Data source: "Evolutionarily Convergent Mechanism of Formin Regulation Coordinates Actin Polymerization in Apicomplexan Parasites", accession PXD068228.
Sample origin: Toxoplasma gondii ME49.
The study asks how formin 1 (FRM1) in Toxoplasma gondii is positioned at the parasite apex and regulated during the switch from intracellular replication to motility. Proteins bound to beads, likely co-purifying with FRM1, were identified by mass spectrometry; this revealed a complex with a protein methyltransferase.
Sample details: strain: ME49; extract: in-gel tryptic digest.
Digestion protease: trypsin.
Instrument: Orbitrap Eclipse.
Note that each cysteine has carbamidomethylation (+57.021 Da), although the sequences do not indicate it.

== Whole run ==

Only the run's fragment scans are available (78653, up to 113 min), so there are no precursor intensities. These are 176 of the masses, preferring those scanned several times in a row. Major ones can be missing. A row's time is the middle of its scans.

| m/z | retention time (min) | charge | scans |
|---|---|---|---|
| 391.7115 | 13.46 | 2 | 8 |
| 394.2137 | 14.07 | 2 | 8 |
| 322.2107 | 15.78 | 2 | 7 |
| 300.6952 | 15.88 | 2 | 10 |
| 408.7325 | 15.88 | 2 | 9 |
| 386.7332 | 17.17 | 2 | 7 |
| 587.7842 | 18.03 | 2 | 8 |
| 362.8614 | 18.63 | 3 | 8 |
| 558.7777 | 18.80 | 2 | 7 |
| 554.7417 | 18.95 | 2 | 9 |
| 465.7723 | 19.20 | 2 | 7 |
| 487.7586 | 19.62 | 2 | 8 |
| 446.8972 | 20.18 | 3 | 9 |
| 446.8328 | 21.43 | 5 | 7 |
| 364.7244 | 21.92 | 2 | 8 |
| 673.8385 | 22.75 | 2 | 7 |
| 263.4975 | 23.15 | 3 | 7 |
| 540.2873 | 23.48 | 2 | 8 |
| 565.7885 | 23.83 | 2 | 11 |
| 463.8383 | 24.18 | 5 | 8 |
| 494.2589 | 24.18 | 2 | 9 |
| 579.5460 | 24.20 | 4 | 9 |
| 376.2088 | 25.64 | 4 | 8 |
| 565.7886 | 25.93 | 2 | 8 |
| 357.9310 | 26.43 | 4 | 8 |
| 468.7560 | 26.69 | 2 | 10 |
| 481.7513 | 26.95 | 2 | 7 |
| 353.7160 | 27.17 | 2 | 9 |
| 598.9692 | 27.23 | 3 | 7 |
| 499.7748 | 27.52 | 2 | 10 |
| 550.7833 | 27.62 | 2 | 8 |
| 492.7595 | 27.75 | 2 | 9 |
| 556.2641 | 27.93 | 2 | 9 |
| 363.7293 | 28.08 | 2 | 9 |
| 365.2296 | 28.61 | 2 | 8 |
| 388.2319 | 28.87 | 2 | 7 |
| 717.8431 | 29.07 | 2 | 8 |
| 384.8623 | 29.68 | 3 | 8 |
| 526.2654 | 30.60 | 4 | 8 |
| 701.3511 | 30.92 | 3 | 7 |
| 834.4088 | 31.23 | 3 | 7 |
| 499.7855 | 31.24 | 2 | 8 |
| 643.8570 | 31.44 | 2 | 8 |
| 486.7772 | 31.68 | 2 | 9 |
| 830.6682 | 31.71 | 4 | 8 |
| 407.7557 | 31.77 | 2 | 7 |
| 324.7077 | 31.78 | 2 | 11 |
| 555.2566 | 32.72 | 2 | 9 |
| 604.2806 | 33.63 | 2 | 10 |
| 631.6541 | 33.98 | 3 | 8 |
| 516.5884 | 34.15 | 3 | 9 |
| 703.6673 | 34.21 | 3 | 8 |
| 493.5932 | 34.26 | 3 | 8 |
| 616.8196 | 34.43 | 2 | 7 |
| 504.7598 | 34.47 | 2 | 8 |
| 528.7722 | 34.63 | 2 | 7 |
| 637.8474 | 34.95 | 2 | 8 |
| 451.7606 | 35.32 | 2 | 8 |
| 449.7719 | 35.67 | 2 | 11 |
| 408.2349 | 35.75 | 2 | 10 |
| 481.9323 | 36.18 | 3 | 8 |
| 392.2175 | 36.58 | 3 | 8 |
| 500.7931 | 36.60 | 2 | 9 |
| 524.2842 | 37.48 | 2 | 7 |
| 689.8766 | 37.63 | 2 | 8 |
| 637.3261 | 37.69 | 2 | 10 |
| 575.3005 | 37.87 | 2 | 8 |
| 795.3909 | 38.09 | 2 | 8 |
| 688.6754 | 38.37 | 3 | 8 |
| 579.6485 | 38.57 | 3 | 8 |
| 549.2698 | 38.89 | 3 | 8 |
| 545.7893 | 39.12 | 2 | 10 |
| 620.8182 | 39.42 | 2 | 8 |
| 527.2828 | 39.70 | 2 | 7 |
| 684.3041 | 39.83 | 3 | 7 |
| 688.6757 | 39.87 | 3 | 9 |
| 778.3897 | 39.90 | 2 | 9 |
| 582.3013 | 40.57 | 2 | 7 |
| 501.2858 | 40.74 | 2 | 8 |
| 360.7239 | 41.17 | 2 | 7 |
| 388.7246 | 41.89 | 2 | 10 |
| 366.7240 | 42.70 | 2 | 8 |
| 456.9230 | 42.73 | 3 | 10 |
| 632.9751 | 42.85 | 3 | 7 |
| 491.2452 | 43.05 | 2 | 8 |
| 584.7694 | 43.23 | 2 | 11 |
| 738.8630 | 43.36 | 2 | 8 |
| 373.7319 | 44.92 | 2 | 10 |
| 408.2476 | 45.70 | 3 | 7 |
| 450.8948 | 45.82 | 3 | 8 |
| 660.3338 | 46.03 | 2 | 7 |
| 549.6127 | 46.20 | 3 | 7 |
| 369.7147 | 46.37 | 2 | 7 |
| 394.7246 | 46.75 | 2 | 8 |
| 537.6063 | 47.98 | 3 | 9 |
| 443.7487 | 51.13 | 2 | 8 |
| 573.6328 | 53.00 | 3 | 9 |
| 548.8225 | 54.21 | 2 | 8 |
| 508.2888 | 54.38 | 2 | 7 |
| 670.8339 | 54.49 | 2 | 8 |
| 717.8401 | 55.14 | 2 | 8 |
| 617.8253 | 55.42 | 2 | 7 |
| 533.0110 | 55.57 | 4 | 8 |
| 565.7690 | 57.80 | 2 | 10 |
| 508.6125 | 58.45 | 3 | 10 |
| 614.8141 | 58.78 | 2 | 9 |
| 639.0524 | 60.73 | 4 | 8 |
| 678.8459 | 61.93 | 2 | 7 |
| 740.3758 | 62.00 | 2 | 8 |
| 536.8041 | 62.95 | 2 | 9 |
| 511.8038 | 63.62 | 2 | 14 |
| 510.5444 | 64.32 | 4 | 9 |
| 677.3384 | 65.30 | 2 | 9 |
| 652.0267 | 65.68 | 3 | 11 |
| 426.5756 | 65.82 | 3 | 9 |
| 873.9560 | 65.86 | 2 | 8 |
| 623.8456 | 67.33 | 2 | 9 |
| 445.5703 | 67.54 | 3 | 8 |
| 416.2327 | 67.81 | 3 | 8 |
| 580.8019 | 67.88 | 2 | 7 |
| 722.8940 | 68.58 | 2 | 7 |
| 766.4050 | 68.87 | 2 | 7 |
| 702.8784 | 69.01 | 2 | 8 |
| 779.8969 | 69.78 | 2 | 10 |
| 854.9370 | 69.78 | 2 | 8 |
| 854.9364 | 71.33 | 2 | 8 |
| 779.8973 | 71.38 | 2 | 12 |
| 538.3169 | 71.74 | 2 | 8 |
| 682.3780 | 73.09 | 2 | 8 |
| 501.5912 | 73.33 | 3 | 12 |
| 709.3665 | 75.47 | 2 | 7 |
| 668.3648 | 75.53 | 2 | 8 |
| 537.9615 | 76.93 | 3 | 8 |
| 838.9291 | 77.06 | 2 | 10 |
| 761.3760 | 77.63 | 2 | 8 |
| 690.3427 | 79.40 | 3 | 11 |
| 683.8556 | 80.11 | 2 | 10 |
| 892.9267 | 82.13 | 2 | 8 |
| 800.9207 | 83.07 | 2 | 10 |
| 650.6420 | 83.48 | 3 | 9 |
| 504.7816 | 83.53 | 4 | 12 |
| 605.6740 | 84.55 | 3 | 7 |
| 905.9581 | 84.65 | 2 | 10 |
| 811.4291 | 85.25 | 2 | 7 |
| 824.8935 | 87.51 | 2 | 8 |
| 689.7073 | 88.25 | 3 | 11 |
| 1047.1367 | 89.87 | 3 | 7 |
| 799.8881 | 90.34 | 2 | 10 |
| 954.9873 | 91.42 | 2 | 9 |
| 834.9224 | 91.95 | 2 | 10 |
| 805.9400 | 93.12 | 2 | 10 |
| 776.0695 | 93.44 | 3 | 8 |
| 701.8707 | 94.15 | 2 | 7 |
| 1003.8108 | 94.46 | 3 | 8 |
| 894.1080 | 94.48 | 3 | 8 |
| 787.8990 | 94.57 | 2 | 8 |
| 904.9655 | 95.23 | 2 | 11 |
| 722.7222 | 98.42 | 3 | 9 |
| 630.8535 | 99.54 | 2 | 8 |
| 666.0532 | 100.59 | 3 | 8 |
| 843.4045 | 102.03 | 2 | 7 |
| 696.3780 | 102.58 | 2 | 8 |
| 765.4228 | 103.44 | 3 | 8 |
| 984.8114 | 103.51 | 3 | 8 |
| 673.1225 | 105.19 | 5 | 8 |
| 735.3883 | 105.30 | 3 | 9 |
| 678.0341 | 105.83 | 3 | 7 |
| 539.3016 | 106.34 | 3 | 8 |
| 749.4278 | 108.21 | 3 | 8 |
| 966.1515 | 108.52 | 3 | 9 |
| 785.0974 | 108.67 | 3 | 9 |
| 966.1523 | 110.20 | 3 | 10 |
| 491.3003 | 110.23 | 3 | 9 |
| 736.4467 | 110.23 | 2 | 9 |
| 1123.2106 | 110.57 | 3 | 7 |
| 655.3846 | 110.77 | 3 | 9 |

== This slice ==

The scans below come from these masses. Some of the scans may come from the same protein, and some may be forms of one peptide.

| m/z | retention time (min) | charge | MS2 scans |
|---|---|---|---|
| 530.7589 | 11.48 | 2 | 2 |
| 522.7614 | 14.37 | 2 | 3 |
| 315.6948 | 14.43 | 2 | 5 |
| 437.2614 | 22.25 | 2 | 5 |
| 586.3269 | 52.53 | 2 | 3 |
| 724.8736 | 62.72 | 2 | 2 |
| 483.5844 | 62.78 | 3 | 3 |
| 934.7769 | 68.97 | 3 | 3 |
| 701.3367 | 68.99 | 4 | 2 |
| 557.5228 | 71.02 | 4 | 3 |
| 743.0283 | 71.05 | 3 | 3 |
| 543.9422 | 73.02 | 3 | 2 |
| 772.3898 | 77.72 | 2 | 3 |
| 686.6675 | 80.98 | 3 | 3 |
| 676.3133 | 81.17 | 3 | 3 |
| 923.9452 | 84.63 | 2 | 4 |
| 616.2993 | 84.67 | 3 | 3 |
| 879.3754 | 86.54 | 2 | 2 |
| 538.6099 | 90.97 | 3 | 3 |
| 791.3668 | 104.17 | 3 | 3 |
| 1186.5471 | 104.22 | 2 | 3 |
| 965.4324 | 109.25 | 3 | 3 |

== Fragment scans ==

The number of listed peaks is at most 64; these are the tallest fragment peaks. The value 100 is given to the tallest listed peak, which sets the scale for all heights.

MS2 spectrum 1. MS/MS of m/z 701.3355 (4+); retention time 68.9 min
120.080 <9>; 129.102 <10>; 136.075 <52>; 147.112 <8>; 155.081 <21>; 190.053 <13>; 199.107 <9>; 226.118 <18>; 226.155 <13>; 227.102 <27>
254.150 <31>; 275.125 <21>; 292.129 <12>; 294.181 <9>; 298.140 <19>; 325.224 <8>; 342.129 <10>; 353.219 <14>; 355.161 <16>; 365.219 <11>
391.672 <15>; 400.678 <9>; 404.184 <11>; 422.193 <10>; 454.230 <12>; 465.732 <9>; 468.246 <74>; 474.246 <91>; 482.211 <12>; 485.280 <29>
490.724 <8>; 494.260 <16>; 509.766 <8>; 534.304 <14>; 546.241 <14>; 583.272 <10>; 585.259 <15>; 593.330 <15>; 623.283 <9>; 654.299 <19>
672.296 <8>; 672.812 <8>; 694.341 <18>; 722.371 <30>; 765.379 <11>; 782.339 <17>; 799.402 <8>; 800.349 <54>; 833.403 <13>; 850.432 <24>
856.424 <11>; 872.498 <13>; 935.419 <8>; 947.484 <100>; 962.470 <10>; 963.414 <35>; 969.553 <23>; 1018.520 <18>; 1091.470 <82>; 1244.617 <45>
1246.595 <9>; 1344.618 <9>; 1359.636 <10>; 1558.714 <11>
ID: HHFYSQYQPGVVDPEAPQEVEAFK, 0.99
Source protein: Uncharacterized protein (TGME49_268830, S8F0X4)
Fragment ions:
947.484,y8
474.246,y8^2
1091.470,b8
468.246,int. PGVVD
800.349,b6
136.075,immonium Y
1244.617,y11
963.414,b7
254.150,int. PGV
722.371,y6
227.102,int. PE
850.432,y7
155.081,int. PG
275.125,b2
298.140,int. PEA
1018.520,y9
226.118,int. QP
782.339,b6-H2O
355.161,int. PQE
494.260,y4
391.672,b6-H2O^2
585.259,b4
593.330,y5
353.219,int. PGVV
546.241,b8^2
833.403,y7-NH3
454.230,int. PQEV
292.129,int. QY
482.211,b7^2
365.219,y3
856.424,y16^2
1558.714,b13
404.184,b3-H2O
583.272,int. PQEVE
422.193,b3
129.102,y1-H2O
1359.636,y12
342.129,int. DPE
465.732,y8-NH3^2
623.283,b10^2
294.181,y2
120.080,immonium F
199.107,int. PE-CO
1344.618,b11
400.678,b6^2
799.402,y15-NH3^2
147.112,y1
935.419,a7
509.766,y9^2
672.812,b11^2
672.296,b5

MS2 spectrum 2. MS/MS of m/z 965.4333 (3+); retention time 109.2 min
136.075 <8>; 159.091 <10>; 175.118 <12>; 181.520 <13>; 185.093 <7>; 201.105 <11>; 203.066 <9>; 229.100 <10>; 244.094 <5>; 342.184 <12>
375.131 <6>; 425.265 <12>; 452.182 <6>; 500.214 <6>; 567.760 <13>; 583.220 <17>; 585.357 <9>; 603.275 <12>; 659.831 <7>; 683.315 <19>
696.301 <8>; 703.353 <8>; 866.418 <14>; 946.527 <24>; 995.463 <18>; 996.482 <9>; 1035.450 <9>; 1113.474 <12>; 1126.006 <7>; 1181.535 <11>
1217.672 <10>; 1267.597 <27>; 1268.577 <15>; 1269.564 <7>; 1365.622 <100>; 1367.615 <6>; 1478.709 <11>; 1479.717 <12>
ID: SDTPMLYAYMNELPSWEYYDLHR, 0.90
Source protein: Uncharacterized protein (TGME49_268830, S8F0X4)
Fragment ions:
1365.622,y10
683.315,y10^2
995.463,y7
1268.577,y9
866.418,y6
1479.717,y11 isotope
342.184,int. PML
425.265,y3
175.118,y1
1181.535,y8
1478.709,y11
201.105,int. PM-CO
229.100,int. PM
159.091,immonium W
1035.450,y16-NH3^2
203.066,b2
136.075,immonium Y
703.353,y5
185.093,int. PS
500.214,int. PSWE
375.131,int. MNE
244.094,int. NE

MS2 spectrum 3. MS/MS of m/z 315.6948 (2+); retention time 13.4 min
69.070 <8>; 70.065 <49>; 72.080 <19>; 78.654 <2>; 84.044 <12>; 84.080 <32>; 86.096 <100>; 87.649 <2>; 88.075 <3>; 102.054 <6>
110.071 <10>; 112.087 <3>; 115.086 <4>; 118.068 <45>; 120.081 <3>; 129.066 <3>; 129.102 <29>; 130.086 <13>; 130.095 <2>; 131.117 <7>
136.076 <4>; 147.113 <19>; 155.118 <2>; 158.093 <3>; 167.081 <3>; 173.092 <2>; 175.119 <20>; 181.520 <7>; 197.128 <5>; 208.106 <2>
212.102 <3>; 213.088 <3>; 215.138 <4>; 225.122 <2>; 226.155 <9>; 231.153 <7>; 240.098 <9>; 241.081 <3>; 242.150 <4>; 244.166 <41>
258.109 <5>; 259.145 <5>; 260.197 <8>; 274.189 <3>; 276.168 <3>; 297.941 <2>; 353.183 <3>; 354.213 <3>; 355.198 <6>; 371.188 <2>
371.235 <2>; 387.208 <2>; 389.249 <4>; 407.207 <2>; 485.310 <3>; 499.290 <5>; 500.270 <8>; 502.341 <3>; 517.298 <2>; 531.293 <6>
ID: none found

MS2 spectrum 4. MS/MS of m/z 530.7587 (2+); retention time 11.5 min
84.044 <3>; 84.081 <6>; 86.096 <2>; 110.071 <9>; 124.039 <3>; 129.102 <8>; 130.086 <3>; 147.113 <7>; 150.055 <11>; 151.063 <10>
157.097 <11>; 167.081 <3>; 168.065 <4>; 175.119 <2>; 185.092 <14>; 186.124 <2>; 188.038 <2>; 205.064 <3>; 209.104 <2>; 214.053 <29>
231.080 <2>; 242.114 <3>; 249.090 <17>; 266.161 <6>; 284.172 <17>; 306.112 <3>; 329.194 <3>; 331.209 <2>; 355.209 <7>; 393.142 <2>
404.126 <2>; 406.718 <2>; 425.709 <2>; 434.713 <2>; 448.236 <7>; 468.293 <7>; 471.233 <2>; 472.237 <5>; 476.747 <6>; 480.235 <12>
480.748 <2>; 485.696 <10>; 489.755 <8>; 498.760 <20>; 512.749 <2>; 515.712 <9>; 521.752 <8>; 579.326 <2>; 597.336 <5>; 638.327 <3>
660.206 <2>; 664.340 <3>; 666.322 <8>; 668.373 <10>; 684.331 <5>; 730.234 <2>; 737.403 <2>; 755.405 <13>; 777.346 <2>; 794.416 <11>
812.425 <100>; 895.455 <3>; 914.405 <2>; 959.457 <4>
ID: TM[Oxidation]GSAELAHK, 0.99
Source protein: Uncharacterized protein (TGME49_268830, S8F0X4)
Fragment ions:
812.425,y8
498.760,prec-CH4SO^2
249.090,b2
284.172,y2
185.092,b2-CH4SO
755.405,y7
480.235,y9^2
794.416,y8-H2O
668.373,y6
110.071,immonium H
129.102,y1-H2O
521.752,prec-H2O^2
147.113,y1
448.236,y9-CH4SO^2
355.209,y3
468.293,y4
266.161,y2-H2O
84.081,immonium K-NH3
597.336,y5
959.457,y9
306.112,b3
205.064,int. M[Oxidation]G
130.086,y1-NH3
84.044,immonium E-H2O
242.114,b3-CH4SO
406.718,y8^2
914.405,b9
471.233,y9-H2O^2
231.080,b2-H2O
579.326,y5-H2O
393.142,b4
209.104,int. AH
86.096,immonium L/I
777.346,b8

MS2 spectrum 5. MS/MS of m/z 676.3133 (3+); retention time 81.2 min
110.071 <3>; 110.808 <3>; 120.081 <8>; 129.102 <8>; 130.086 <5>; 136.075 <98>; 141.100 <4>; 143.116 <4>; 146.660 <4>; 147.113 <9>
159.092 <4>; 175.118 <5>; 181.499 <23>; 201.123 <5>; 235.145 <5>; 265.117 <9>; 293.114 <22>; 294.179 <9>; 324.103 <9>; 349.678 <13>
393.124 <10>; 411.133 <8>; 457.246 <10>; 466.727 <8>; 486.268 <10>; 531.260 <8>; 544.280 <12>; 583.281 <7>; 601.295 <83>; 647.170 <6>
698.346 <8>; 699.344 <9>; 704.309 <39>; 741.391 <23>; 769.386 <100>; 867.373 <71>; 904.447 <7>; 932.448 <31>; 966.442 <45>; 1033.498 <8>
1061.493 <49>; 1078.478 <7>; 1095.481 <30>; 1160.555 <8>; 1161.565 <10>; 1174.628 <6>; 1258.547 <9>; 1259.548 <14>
ID: LRTDDPAYEVYCSYFK, 0.99
Source protein: Uncharacterized protein (TGME49_268830, S8F0X4)
Fragment ions:
769.386,b7
136.075,immonium Y
601.295,b5
867.373,y6
1061.493,b9
966.442,y7
704.309,y5
932.448,b8
1095.481,y8
741.391,a7
293.114,int. YE
1259.548,y9 isotope
349.678,b6^2
544.280,y4
486.268,b4
1161.565,b10 isotope
393.124,int. YCS-H2O
457.246,y3
147.113,y1
294.179,y2
1258.547,y9
324.103,int. YC
265.117,int. YE-CO
120.081,immonium F
466.727,b8^2
1160.555,b10
698.346,b6
411.133,int. YCS
129.102,y1-H2O
1033.498,a9
583.281,b5-H2O
130.086,y1-NH3

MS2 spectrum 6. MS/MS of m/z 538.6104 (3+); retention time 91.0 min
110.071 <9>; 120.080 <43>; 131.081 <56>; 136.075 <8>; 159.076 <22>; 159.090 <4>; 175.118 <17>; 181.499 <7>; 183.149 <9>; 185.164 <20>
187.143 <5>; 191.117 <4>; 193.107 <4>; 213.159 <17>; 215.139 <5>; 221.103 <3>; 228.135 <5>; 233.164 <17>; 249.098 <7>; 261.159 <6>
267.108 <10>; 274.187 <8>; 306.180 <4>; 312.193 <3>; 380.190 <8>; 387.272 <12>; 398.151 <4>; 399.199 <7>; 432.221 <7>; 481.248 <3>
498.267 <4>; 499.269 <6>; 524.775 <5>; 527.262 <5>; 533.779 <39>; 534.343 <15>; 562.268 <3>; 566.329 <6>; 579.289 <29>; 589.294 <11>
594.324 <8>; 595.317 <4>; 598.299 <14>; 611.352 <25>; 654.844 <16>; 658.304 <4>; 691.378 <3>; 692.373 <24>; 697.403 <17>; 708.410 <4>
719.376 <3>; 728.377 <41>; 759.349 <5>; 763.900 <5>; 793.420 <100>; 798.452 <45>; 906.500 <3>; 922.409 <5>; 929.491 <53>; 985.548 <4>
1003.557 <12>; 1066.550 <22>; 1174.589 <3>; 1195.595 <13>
ID: SAFLEHMTYFLVR, 0.99
Source protein: Uncharacterized protein (TGME49_268830, S8F0X4)
Fragment ions:
131.081,a2
929.491,y7
798.452,y6
120.080,immonium F
728.377,y11^2
533.779,y8^2
1066.550,y8
159.076,b2
185.164,int. LV-CO
233.164,int. FL-CO
697.403,y5
175.118,y1
213.159,int. LV
654.844,y10^2
534.343,y4
598.299,y9^2
1195.595,y9
387.272,y3
589.294,y9-H2O^2
267.108,int. EH
110.071,immonium H
380.190,int. LEH
274.187,y2
136.075,immonium Y
249.098,int. EH-H2O
261.159,int. FL
763.900,y12^2
524.775,y8-H2O^2
527.262,int. FLEH
398.151,int. EHM
719.376,y11-H2O^2

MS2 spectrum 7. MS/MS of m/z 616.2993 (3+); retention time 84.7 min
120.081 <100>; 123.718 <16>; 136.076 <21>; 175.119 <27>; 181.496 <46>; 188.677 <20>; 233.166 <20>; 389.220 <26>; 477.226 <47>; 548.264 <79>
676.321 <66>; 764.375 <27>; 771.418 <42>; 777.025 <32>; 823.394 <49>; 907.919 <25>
ID: FLQYETELFQACAAR, 0.90
Source protein: Uncharacterized protein (TGME49_268830, S8F0X4)
Fragment ions:
120.081,immonium F
548.264,y5
676.321,y6
823.394,y7
477.226,y4
175.119,y1
389.220,b3
136.076,immonium Y
233.166,a2

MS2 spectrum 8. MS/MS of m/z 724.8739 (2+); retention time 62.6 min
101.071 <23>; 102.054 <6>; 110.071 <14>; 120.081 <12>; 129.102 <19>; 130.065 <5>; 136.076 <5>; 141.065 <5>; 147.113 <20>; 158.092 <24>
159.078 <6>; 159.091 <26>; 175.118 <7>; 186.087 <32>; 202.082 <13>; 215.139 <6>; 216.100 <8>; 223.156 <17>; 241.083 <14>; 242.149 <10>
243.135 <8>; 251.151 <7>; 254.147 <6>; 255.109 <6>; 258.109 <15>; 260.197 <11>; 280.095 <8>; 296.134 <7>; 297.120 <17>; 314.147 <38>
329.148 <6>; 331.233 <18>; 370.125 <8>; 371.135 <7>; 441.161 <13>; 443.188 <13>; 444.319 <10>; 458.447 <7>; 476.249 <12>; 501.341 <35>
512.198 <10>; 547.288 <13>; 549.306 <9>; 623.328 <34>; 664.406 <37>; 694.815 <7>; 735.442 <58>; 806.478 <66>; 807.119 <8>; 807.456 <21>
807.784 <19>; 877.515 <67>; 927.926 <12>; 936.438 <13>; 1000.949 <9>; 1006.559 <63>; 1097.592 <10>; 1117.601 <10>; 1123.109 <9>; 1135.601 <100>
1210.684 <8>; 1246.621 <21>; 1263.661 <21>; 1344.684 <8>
ID: NAQEEAAAYGLALK, 0.99
Source protein: Uncharacterized protein (TGME49_268830, S8F0X4)
Fragment ions:
1135.601,y11
877.515,y9
806.478,y8
1006.559,y10
735.442,y7
314.147,b3
664.406,y6
501.341,y5
623.328,y12-H2O^2
186.087,b2
158.092,a2
101.071,immonium Q
1263.661,y12
147.113,y1
129.102,y1-H2O
331.233,y3
297.120,b3-NH3
258.109,int. QE
443.188,b4
260.197,y2
242.149,int. GLA
444.319,y4
296.134,b3-H2O
329.148,int. AQE
102.054,immonium E
136.076,immonium Y

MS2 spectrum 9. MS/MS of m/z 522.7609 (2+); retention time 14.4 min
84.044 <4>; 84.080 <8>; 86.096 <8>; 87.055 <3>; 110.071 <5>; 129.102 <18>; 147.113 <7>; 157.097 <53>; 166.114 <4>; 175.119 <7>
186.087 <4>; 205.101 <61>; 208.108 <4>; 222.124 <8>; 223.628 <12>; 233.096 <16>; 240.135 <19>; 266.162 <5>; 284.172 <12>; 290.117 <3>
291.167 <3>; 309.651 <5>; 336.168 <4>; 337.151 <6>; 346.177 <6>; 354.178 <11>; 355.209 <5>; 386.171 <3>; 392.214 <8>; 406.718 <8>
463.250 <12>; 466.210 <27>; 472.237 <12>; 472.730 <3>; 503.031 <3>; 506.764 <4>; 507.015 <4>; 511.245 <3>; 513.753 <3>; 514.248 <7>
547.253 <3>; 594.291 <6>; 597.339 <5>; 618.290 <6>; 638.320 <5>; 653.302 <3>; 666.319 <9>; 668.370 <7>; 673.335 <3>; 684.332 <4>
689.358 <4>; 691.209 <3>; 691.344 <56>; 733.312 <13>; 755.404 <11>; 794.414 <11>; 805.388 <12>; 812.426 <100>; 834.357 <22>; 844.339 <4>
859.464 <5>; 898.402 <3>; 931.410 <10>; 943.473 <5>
Relative to scan 4, the neutral mass is about 16.00 Da lighter. The peaks in common include scan 4's y1, y2, y3, y5, y6, y7, y8 and y8^2. Shifted by that mass, divided by the ion's charge: that scan's b2 to 233.096, b3 to 290.117, b9 to 898.402, y9 to 943.473, y9^2 to 472.237.
ID: TMGSAELAHK, 0.99
Source protein: Uncharacterized protein (TGME49_268830, S8F0X4)
Fragment ions:
812.426,y8
205.101,a2
129.102,y1-H2O
233.096,b2
284.172,y2
472.237,y9^2
755.404,y7
794.414,y8-H2O
86.096,immonium L/I
406.718,y8^2
84.080,immonium K-NH3
668.370,y6
514.248,prec-NH3^2
147.113,y1
355.209,y3
110.071,immonium H
266.162,y2-H2O
943.473,y9
597.339,y5
84.044,immonium E-H2O
290.117,b3
513.753,prec-H2O^2
898.402,b9

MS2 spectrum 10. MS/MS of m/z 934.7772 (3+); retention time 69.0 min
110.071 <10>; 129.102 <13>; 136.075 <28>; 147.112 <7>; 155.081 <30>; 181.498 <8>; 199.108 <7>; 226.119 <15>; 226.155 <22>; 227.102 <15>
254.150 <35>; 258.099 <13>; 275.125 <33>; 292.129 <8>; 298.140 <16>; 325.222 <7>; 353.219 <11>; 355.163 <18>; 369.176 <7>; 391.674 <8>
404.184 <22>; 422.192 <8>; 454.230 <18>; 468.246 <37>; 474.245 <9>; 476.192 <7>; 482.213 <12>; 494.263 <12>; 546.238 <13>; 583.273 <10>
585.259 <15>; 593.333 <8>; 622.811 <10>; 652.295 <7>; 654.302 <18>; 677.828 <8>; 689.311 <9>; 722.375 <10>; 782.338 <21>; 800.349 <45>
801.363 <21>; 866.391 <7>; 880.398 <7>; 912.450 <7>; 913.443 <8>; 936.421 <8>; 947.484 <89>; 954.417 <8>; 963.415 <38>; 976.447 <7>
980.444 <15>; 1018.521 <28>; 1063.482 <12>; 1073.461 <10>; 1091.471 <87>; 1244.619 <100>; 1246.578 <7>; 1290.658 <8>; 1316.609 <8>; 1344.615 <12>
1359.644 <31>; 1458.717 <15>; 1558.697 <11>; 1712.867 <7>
The same neutral mass as scan 1, in a different charge state and at about the same time. The peaks in common include scan 1's y4, y5, y6, y8, y8^2, y9, y11 and y12.
ID: HHFYSQYQPGVVDPEAPQEVEAFK, 0.99
Source protein: Uncharacterized protein (TGME49_268830, S8F0X4)
Fragment ions:
1244.619,y11
947.484,y8
1091.471,b8
800.349,b6
963.415,b7
468.246,int. PGVVD
254.150,int. PGV
275.125,b2
1359.644,y12
155.081,int. PG
1018.521,y9
136.075,immonium Y
404.184,b3-H2O
782.338,b6-H2O
454.230,int. PQEV
355.163,int. PQE
298.140,int. PEA
1458.717,y13
227.102,int. PE
585.259,b4
226.119,int. QP
546.238,b8^2
129.102,y1-H2O
1344.615,b11
1063.482,a8
494.263,y4
482.213,b7^2
353.219,int. PGVV
1558.697,b13
583.273,int. PQEVE
110.071,immonium H
722.375,y6
622.811,y11^2
1073.461,b8-H2O
474.245,y8^2
593.333,y5
292.129,int. QY
422.192,b3
391.674,b6-H2O^2
1246.578,b22-NH3^2
199.108,int. PE-CO
652.295,int. PEAPQE
147.112,y1

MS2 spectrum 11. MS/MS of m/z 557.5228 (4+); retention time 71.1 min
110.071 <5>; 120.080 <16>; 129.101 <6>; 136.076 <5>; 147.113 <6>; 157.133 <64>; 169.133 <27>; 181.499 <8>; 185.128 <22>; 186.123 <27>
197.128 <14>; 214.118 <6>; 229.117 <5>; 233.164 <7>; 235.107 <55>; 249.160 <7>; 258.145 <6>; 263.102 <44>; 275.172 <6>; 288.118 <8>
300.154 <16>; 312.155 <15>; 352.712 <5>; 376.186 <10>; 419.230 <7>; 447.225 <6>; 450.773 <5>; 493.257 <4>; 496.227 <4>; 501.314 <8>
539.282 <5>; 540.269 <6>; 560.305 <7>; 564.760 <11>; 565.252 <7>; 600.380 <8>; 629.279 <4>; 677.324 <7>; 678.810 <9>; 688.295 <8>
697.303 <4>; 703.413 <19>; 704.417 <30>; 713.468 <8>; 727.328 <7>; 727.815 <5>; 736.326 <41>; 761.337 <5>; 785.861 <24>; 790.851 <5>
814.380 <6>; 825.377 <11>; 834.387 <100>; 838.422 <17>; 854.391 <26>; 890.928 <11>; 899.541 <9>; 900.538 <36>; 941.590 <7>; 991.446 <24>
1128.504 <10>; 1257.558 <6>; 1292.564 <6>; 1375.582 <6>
ID: ALDFLPVDVEHHGEEYTQK, 0.99
Source protein: Uncharacterized protein (TGME49_268830, S8F0X4)
Fragment ions:
834.387,y14^2
157.133,a2
235.107,int. DF-CO
263.102,int. DF
736.326,y12^2
169.133,int. PV-CO
854.391,y7
785.861,y13^2
991.446,y8
185.128,b2
300.154,b3
120.080,immonium F
312.155,int. PVD
197.128,int. PV
564.760,y9^2
890.928,y15^2
825.377,y14-H2O^2
1128.504,y9
376.186,int. LDF
678.810,y11^2
677.324,int. PVDVEH
419.230,a4
727.328,y12-H2O^2
560.305,b5
540.269,int. PVDVE
129.101,y1-H2O
1257.558,y10
447.225,b4
258.145,y2-NH3
147.113,y1
275.172,y2
136.076,immonium Y
110.071,immonium H
229.117,int. LD
539.282,y4
727.815,y12-NH3^2
496.227,y8^2
629.279,y10^2

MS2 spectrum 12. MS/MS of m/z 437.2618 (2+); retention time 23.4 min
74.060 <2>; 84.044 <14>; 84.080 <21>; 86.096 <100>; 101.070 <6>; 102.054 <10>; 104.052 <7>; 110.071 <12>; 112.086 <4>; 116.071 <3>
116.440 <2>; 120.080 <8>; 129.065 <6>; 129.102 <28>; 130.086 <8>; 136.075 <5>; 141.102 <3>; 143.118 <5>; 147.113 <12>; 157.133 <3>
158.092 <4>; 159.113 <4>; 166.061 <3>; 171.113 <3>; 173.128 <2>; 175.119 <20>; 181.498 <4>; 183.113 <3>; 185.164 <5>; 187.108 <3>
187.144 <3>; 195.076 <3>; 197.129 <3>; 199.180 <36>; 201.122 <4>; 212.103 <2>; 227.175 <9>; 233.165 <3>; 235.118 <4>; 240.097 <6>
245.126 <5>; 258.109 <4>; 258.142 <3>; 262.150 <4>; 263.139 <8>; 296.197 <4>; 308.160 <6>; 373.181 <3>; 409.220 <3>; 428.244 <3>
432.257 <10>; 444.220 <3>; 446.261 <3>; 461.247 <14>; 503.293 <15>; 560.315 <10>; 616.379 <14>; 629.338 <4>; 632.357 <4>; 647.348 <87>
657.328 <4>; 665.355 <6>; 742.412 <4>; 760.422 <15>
ID: LLSVAQSR, 0.99
Source protein: Uncharacterized protein (TGME49_268830, S8F0X4)
Fragment ions:
86.096,immonium L/I
647.348,y6
199.180,a2
175.119,y1
461.247,y4
84.044,immonium Q-NH3
560.315,y5
227.175,b2
101.070,immonium Q
143.118,int. VA-CO
245.126,y2-NH3
629.338,y6-H2O
158.092,y1-NH3
112.086,immonium R-NH3
262.150,y2
159.113,int. SV-CO
296.197,b3-H2O
201.122,int. LS
171.113,int. VA
373.181,y3-NH3
187.108,int. SV
183.113,int. LS-H2O
444.220,y4-NH3
173.128,int. LS-CO

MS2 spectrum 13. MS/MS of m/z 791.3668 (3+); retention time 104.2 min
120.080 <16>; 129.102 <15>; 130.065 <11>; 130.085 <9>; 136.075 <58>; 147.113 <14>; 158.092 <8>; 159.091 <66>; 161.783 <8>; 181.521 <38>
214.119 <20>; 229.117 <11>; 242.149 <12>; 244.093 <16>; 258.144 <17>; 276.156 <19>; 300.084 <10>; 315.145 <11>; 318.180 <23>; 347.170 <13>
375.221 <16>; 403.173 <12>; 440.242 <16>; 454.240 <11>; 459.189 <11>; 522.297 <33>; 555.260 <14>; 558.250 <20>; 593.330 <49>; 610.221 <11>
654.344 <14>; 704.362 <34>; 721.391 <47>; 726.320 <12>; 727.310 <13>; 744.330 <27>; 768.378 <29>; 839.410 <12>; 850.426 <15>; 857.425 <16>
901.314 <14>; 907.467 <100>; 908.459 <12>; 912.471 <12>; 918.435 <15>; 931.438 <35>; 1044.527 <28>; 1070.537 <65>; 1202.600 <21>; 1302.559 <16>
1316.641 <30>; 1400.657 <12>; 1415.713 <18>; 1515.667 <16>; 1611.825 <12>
ID: VNTNEWLDSDQYWQAFVEK, 0.99
Source protein: Uncharacterized protein (TGME49_268830, S8F0X4)
Fragment ions:
907.467,y7
159.091,immonium W
1070.537,y8
136.075,immonium Y
593.330,y5
721.391,y6
704.362,y6-NH3
522.297,y4
744.330,b6
318.180,int. AFV
214.119,b2
558.250,b5
276.156,y2
258.144,y2-H2O
1515.667,y12
857.425,b7
1302.559,b11
120.080,immonium F
244.093,int. NE
375.221,y3
129.102,y1-H2O
147.113,y1
727.310,b6-NH3
347.170,int. QAF
726.320,b6-H2O
839.410,b7-H2O
1400.657,y11
454.240,y7^2
315.145,int. WQ
229.117,int. LD
130.085,y1-NH3

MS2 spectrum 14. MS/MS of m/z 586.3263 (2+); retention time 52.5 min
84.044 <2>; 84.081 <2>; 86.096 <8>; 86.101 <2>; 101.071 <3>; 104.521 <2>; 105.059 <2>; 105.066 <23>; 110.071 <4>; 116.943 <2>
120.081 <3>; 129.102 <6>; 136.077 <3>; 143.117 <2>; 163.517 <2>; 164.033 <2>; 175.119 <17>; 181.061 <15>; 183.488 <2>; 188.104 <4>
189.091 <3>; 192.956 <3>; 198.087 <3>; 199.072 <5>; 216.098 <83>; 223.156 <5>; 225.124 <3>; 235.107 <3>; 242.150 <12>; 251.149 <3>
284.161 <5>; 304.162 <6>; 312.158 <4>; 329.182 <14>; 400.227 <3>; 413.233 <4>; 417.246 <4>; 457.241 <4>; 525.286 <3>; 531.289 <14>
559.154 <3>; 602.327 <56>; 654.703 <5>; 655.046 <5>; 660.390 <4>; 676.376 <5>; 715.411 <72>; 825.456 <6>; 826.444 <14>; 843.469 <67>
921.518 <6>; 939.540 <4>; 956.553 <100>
ID: SQLQLANLER, 0.99
Source protein: Uncharacterized protein (TGME49_268830, S8F0X4)
Fragment ions:
956.553,y8
216.098,b2
715.411,y6
843.469,y7
602.327,y5
175.119,y1
329.182,b3
531.289,y4
826.444,y7-NH3
242.150,int. QL
86.096,immonium L/I
825.456,y7-H2O
304.162,y2
199.072,b2-NH3
417.246,y3
413.233,y7-H2O^2
312.158,b3-NH3
457.241,b4
188.104,a2
101.071,immonium Q
198.087,b2-H2O
84.044,immonium E-H2O

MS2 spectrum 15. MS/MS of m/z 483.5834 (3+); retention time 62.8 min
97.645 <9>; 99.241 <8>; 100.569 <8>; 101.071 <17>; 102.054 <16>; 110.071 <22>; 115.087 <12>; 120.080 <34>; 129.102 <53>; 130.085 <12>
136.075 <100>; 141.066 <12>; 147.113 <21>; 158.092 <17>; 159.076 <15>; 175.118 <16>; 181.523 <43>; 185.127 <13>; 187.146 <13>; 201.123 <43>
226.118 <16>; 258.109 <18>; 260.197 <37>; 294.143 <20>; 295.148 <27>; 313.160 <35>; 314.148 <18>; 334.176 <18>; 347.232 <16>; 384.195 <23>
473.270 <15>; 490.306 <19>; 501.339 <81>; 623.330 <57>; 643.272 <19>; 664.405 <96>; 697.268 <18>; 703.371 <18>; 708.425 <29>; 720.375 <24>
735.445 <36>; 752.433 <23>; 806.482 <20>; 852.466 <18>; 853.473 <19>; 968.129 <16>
Same neutral mass as scan 8, at another charge and at about the same time. Recurring here: that scan's b3, y1, y2, y5, y6, y7 and y8.
ID: NAQEEAAAYGLALK, 0.99
Source protein: Uncharacterized protein (TGME49_268830, S8F0X4)
Fragment ions:
136.075,immonium Y
664.405,y6
501.339,y5
623.330,y12-H2O^2
129.102,y1-H2O
260.197,y2
735.445,y7
147.113,y1
806.482,y8
643.272,b6
258.109,int. QE
314.148,b3
334.176,int. YGL
101.071,immonium Q
158.092,a2
102.054,immonium E
185.127,int. LA
130.085,y1-NH3

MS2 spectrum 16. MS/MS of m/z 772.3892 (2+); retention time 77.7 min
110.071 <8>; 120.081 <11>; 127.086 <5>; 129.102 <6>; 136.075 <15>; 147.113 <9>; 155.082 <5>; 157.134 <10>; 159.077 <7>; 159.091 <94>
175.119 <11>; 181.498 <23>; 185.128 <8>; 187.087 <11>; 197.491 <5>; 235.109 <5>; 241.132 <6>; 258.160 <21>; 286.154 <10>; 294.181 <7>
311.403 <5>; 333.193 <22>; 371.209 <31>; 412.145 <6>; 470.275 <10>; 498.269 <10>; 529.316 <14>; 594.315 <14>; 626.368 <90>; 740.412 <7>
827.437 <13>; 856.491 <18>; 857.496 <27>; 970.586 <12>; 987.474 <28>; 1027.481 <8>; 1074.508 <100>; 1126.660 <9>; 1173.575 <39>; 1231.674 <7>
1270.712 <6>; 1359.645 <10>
ID: ALWVSCSNPPVWK, 0.99
Source protein: Uncharacterized protein (TGME49_268830, S8F0X4)
Fragment ions:
1074.508,y9
159.091,immonium W
626.368,y5
1173.575,y10
371.209,b3
987.474,y8
333.193,y2
258.160,int. WV-CO
529.316,y4
827.437,y7
470.275,b4
1359.645,y11
286.154,int. WV
157.134,a2
147.113,y1
185.128,b2
740.412,y6
294.181,int. PPV
129.102,y1-H2O

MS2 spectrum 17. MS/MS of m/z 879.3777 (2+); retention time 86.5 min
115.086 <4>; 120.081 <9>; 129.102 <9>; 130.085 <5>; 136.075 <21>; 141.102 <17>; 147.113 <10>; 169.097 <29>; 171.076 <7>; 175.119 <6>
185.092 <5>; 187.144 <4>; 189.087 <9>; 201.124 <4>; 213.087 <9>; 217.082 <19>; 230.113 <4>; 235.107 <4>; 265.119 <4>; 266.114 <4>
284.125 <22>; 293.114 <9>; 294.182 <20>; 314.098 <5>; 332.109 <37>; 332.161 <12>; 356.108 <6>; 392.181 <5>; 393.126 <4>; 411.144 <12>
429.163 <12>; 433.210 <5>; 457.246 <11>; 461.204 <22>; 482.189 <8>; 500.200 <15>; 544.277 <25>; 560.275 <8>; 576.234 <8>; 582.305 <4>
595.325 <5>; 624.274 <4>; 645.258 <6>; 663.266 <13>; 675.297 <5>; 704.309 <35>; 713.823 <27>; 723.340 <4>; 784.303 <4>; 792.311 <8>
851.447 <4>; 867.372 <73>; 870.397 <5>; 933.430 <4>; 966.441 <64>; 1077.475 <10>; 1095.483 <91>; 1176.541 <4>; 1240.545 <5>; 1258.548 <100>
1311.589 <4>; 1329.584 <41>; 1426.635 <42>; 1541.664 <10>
Compared with scan 5, the neutral mass is about 269.18 Da lighter. Recurring here: scan 5's y2, y3, y4, y5, y6, y7, y8 and y9. Shifted by that mass: scan 5's b5 to 332.109 (b3 here), b6 to 429.163 (b4 here), b7 to 500.200 (b5 here), b8 to 663.266 (b6 here), b9 to 792.311 (b7 here).
ID: TDDPAYEVYCSYFK, 0.90
Source protein: Uncharacterized protein (TGME49_268830, S8F0X4)
Fragment ions:
1258.548,y9
1095.483,y8
867.372,y6
966.441,y7
1426.635,y11
1329.584,y10
332.109,b3
704.309,y5
169.097,int. PA
713.823,y11^2
544.277,y4
284.125,int. DPA
461.204,int. PAYE
136.075,immonium Y
294.182,y2
217.082,b2
141.102,int. PA-CO
500.200,b5
663.266,b6
332.161,int. PAY
429.163,b4
457.246,y3
1077.475,y8-H2O
1541.664,y12
147.113,y1
189.087,a2
213.087,int. DP
120.081,immonium F
129.102,y1-H2O
293.114,int. YE
792.311,b7
560.275,int. PAYEV
482.189,b5-H2O
645.258,b6-H2O
392.181,int. YEV
185.092,int. DP-CO
314.098,b3-H2O
130.085,y1-NH3
1240.545,y9-H2O
265.119,int. YE-CO
235.107,int. AY
723.340,int. PAYEVY

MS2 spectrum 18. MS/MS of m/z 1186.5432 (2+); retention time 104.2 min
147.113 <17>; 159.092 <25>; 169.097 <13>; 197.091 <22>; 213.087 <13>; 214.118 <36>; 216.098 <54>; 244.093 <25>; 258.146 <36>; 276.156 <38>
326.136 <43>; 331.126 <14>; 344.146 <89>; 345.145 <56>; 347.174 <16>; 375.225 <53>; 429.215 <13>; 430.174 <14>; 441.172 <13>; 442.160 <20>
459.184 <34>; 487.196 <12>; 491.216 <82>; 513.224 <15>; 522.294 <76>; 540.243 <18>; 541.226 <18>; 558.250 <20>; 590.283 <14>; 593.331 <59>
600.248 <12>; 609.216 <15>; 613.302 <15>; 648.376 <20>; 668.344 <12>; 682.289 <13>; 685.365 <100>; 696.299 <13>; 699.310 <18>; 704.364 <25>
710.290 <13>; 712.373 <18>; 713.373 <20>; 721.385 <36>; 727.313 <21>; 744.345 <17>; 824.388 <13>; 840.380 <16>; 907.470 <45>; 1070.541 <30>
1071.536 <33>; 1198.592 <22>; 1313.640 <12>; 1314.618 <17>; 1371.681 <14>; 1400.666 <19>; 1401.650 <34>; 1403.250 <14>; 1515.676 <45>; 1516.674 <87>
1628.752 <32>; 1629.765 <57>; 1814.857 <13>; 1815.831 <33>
The same neutral mass as scan 13, at another charge and at about the same time. Shared peaks include that scan's y3, y4, y5, y6, y7, y8, y11 and y12.
ID: VNTNEWLDSDQYWQAFVEK, 0.99
Source protein: Uncharacterized protein (TGME49_268830, S8F0X4)
Fragment ions:
522.294,y4
593.331,y5
1629.765,y13 isotope
216.098,int. NT
375.225,y3
907.470,y7
1515.676,y12
276.156,y2
214.118,b2
258.146,y2-H2O
721.385,y6
459.184,int. NTNE
1071.536,y8 isotope
1628.752,y13
1070.541,y8
159.092,immonium W
244.093,int. NE
704.364,y6-NH3
1198.592,y9
197.091,b2-NH3
727.313,b6-NH3
558.250,b5
1400.666,y11
540.243,b5-H2O
541.226,b5-NH3
147.113,y1
744.345,b6
840.380,b7-NH3
347.174,int. QAF
331.126,int. SDQ
430.174,int. NEW
1814.857,y14
429.215,b4
1313.640,y10

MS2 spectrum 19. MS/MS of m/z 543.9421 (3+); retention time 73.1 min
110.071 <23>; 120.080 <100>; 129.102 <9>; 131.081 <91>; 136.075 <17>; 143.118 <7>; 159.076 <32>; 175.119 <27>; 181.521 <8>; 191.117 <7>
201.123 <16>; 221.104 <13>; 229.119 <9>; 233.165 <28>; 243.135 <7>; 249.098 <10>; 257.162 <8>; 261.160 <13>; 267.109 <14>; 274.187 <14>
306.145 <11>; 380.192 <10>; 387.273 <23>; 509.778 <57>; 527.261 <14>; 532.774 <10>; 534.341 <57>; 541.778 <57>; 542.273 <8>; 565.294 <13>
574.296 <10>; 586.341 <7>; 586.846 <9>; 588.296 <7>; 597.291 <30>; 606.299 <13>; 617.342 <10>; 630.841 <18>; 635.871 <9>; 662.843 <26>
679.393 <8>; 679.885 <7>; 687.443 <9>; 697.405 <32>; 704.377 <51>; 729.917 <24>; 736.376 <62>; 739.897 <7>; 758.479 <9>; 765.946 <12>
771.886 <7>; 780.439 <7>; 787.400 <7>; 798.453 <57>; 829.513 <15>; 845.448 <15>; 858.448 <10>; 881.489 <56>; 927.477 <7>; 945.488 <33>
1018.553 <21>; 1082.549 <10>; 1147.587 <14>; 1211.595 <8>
Relative to scan 6, the neutral mass is about 16.00 Da heavier. Recurring here: scan 6's b2, y1, y2, y3, y4, y5 and y6. Moved by the same mass, divided by the ion's charge: that scan's y7 to 945.488, y8 to 1082.549, y8^2 to 541.778, y9 to 1211.595, y9^2 to 606.299.
ID: SAFLEHM[Oxidation]TYFLVR, 0.99
Source protein: Uncharacterized protein (TGME49_268830, S8F0X4)
Fragment ions:
120.080,immonium F
131.081,a2
736.376,y11^2
534.341,y4
798.453,y6
541.778,y8^2
509.778,y8-CH4SO^2
881.489,y7-CH4SO
704.377,y11-CH4SO^2
945.488,y7
159.076,b2
697.405,y5
597.291,y9-H2O^2
233.165,int. FL-CO
175.119,y1
662.843,y10^2
387.273,y3
110.071,immonium H
1018.553,y8-CH4SO
630.841,y10-CH4SO^2
136.075,immonium Y
274.187,y2
1147.587,y9-CH4SO
267.109,int. EH
527.261,int. FLEH
261.160,int. FL
606.299,y9^2
306.145,b3
249.098,int. EH-H2O
380.192,int. LEH
574.296,y9-CH4SO^2
1082.549,y8
532.774,y8-H2O^2
1211.595,y9
257.162,y2-NH3
927.477,y7-H2O
780.439,y6-H2O
243.135,int. LE

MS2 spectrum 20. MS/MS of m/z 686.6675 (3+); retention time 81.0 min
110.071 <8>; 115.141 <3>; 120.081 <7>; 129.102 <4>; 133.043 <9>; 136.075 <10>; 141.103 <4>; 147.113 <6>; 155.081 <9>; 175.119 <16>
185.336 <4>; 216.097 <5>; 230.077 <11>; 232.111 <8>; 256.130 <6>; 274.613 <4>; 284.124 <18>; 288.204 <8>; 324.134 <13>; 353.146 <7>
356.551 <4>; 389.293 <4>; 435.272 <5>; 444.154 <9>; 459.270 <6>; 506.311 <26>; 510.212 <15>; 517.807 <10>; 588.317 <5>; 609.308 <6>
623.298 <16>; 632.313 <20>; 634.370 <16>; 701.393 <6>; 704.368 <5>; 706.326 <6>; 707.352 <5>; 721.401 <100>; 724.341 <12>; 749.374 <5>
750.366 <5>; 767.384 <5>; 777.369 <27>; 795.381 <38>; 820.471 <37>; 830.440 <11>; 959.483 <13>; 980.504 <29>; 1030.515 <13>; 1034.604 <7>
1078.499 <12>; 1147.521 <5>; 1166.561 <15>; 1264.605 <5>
ID: GEHWLTAPGECVSQAFLR, 0.99
Source protein: Uncharacterized protein (TGME49_268830, S8F0X4)
Fragment ions:
721.401,y6
795.381,b7
820.471,y7
980.504,y8
777.369,b7-H2O
506.311,y4
632.313,y11^2
284.124,int. PGE
175.119,y1
623.298,b5
634.370,y5
1166.561,y10
510.212,b4
324.134,b3
1078.499,b10
724.341,b6
155.081,int. PG
444.154,int. PGEC
133.043,immonium C(cam)
110.071,immonium H
288.204,y2
120.081,immonium F
706.326,b6-H2O
216.097,int. SQ
435.272,y3
704.368,y6-NH3
767.384,a7

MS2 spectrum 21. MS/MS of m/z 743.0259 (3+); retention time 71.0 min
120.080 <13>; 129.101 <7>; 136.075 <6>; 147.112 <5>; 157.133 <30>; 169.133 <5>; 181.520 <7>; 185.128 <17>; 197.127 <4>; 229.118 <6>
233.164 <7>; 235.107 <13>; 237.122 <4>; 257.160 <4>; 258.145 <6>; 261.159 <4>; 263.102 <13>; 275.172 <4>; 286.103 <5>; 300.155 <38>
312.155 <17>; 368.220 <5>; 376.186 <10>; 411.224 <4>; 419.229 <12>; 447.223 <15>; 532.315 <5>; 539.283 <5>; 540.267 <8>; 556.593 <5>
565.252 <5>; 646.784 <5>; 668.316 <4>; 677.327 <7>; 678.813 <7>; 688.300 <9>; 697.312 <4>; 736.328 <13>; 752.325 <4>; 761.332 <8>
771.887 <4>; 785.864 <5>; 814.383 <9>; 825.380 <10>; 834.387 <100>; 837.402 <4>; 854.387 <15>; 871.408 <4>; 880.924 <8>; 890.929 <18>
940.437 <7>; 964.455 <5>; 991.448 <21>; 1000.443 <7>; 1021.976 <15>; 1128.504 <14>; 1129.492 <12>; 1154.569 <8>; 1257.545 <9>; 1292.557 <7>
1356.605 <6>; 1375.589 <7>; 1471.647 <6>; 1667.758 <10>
The same neutral mass as scan 11, at another charge and at about the same time. Shared peaks include scan 11's y8, y9, y10, y11^2, y12^2, y13^2, y14^2 and y15^2.
ID: ALDFLPVDVEHHGEEYTQK, 0.99
Source protein: Uncharacterized protein (TGME49_268830, S8F0X4)
Fragment ions:
834.387,y14^2
300.155,b3
157.133,a2
991.448,y8
890.929,y15^2
185.128,b2
312.155,int. PVD
447.223,b4
854.387,y7
1021.976,y17^2
1128.504,y9
263.102,int. DF
235.107,int. DF-CO
736.328,y12^2
120.080,immonium F
419.229,a4
825.380,y14-H2O^2
376.186,int. LDF
1667.758,y14
1257.545,y10
540.267,int. PVDVE
233.164,int. FL-CO
678.813,y11^2
129.101,y1-H2O
677.327,int. PVDVEH
1471.647,y12
258.145,y2-NH3
136.075,immonium Y
229.118,int. LD
1356.605,y11
539.283,y4
964.455,y16^2
169.133,int. PV-CO
785.864,y13^2
147.112,y1
275.172,y2
257.160,y2-H2O
411.224,int. PVDV
261.159,int. FL
197.127,int. PV
668.316,y5

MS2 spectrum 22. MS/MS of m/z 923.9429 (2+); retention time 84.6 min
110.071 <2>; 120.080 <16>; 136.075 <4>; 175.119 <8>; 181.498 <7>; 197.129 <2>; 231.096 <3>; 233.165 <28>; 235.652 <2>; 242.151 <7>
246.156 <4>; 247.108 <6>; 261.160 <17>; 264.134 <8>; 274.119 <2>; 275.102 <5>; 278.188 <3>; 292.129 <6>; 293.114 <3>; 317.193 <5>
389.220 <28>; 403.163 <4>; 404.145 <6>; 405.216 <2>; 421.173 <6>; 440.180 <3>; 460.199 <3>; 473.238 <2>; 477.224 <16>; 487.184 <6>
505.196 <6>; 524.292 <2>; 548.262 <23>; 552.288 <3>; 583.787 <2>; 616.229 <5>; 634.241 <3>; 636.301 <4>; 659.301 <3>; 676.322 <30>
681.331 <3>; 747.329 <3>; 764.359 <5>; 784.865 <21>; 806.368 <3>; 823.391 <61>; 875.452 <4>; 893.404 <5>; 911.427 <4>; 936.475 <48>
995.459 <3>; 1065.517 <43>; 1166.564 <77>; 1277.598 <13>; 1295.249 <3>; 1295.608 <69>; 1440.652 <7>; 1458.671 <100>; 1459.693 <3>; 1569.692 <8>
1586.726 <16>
Same neutral mass as scan 7, in a different charge state and at about the same time. The peaks in common include that scan's b3, y1, y4, y5, y6 and y7.
ID: FLQYETELFQACAAR, 0.99
Source protein: Uncharacterized protein (TGME49_268830, S8F0X4)
Fragment ions:
1458.671,y12
1166.564,y10
1295.608,y11
823.391,y7
936.475,y8
1065.517,y9
676.322,y6
389.220,b3
233.165,a2
548.262,y5
784.865,y13-H2O^2
261.160,b2
120.080,immonium F
1586.726,y13
477.224,y4
1277.598,y11-H2O
175.119,y1
264.134,int. QY-CO
1569.692,y13-NH3
242.151,int. LQ
1440.652,y12-H2O
292.129,int. QY
421.173,int. QYE
893.404,b7-H2O
317.193,y3
275.102,int. YE-H2O
764.359,b6-H2O
136.075,immonium Y
403.163,int. QYE-H2O
246.156,y2
460.199,y4-NH3
293.114,int. YE
552.288,b4
806.368,y7-NH3
231.096,int. ET
681.331,b5
524.292,a4
583.787,y10^2
405.216,int. LQY

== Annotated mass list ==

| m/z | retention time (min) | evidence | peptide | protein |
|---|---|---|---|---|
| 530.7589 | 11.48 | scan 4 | TM[Oxidation]GSAELAHK | Uncharacterized protein (S8F0X4) |
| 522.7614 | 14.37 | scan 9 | TMGSAELAHK | Uncharacterized protein (S8F0X4) |
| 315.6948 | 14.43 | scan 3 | unassigned | - |
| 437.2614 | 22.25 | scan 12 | LLSVAQSR | Uncharacterized protein (S8F0X4) |
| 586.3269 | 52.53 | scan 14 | SQLQLANLER | Uncharacterized protein (S8F0X4) |
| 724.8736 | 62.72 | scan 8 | NAQEEAAAYGLALK | Uncharacterized protein (S8F0X4) |
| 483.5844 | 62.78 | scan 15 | NAQEEAAAYGLALK | Uncharacterized protein (S8F0X4) |
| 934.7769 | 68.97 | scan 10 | HHFYSQYQPGVVDPEAPQEVEAFK | Uncharacterized protein (S8F0X4) |
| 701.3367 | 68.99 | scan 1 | HHFYSQYQPGVVDPEAPQEVEAFK | Uncharacterized protein (S8F0X4) |
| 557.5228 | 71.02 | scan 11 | ALDFLPVDVEHHGEEYTQK | Uncharacterized protein (S8F0X4) |
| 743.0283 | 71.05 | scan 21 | ALDFLPVDVEHHGEEYTQK | Uncharacterized protein (S8F0X4) |
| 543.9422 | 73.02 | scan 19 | SAFLEHM[Oxidation]TYFLVR | Uncharacterized protein (S8F0X4) |
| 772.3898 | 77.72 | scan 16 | ALWVSCSNPPVWK | Uncharacterized protein (S8F0X4) |
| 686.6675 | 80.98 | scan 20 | GEHWLTAPGECVSQAFLR | Uncharacterized protein (S8F0X4) |
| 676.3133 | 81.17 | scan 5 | LRTDDPAYEVYCSYFK | Uncharacterized protein (S8F0X4) |
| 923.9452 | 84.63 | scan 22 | FLQYETELFQACAAR | Uncharacterized protein (S8F0X4) |
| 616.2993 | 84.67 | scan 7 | FLQYETELFQACAAR | Uncharacterized protein (S8F0X4) |
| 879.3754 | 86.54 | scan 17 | TDDPAYEVYCSYFK | Uncharacterized protein (S8F0X4) |
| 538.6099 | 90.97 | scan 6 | SAFLEHMTYFLVR | Uncharacterized protein (S8F0X4) |
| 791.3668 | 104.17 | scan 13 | VNTNEWLDSDQYWQAFVEK | Uncharacterized protein (S8F0X4) |
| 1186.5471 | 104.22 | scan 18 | VNTNEWLDSDQYWQAFVEK | Uncharacterized protein (S8F0X4) |
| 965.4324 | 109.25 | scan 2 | SDTPMLYAYMNELPSWEYYDLHR | Uncharacterized protein (S8F0X4) |

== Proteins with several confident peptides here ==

- Scans 1, 2, 4, 5, 6, 7, 8, 9, 10, 11, 12, 13, 14, 15, 16, 17, 18, 19, 20, 21 and 22: 14 peptides of Uncharacterized protein (TGME49_268830, S8F0X4). These scans cover residues 141-196, 210-245, 272-279, 281-290, 293-326, 421-438, 440-455 and 482-505 of its 536 residues.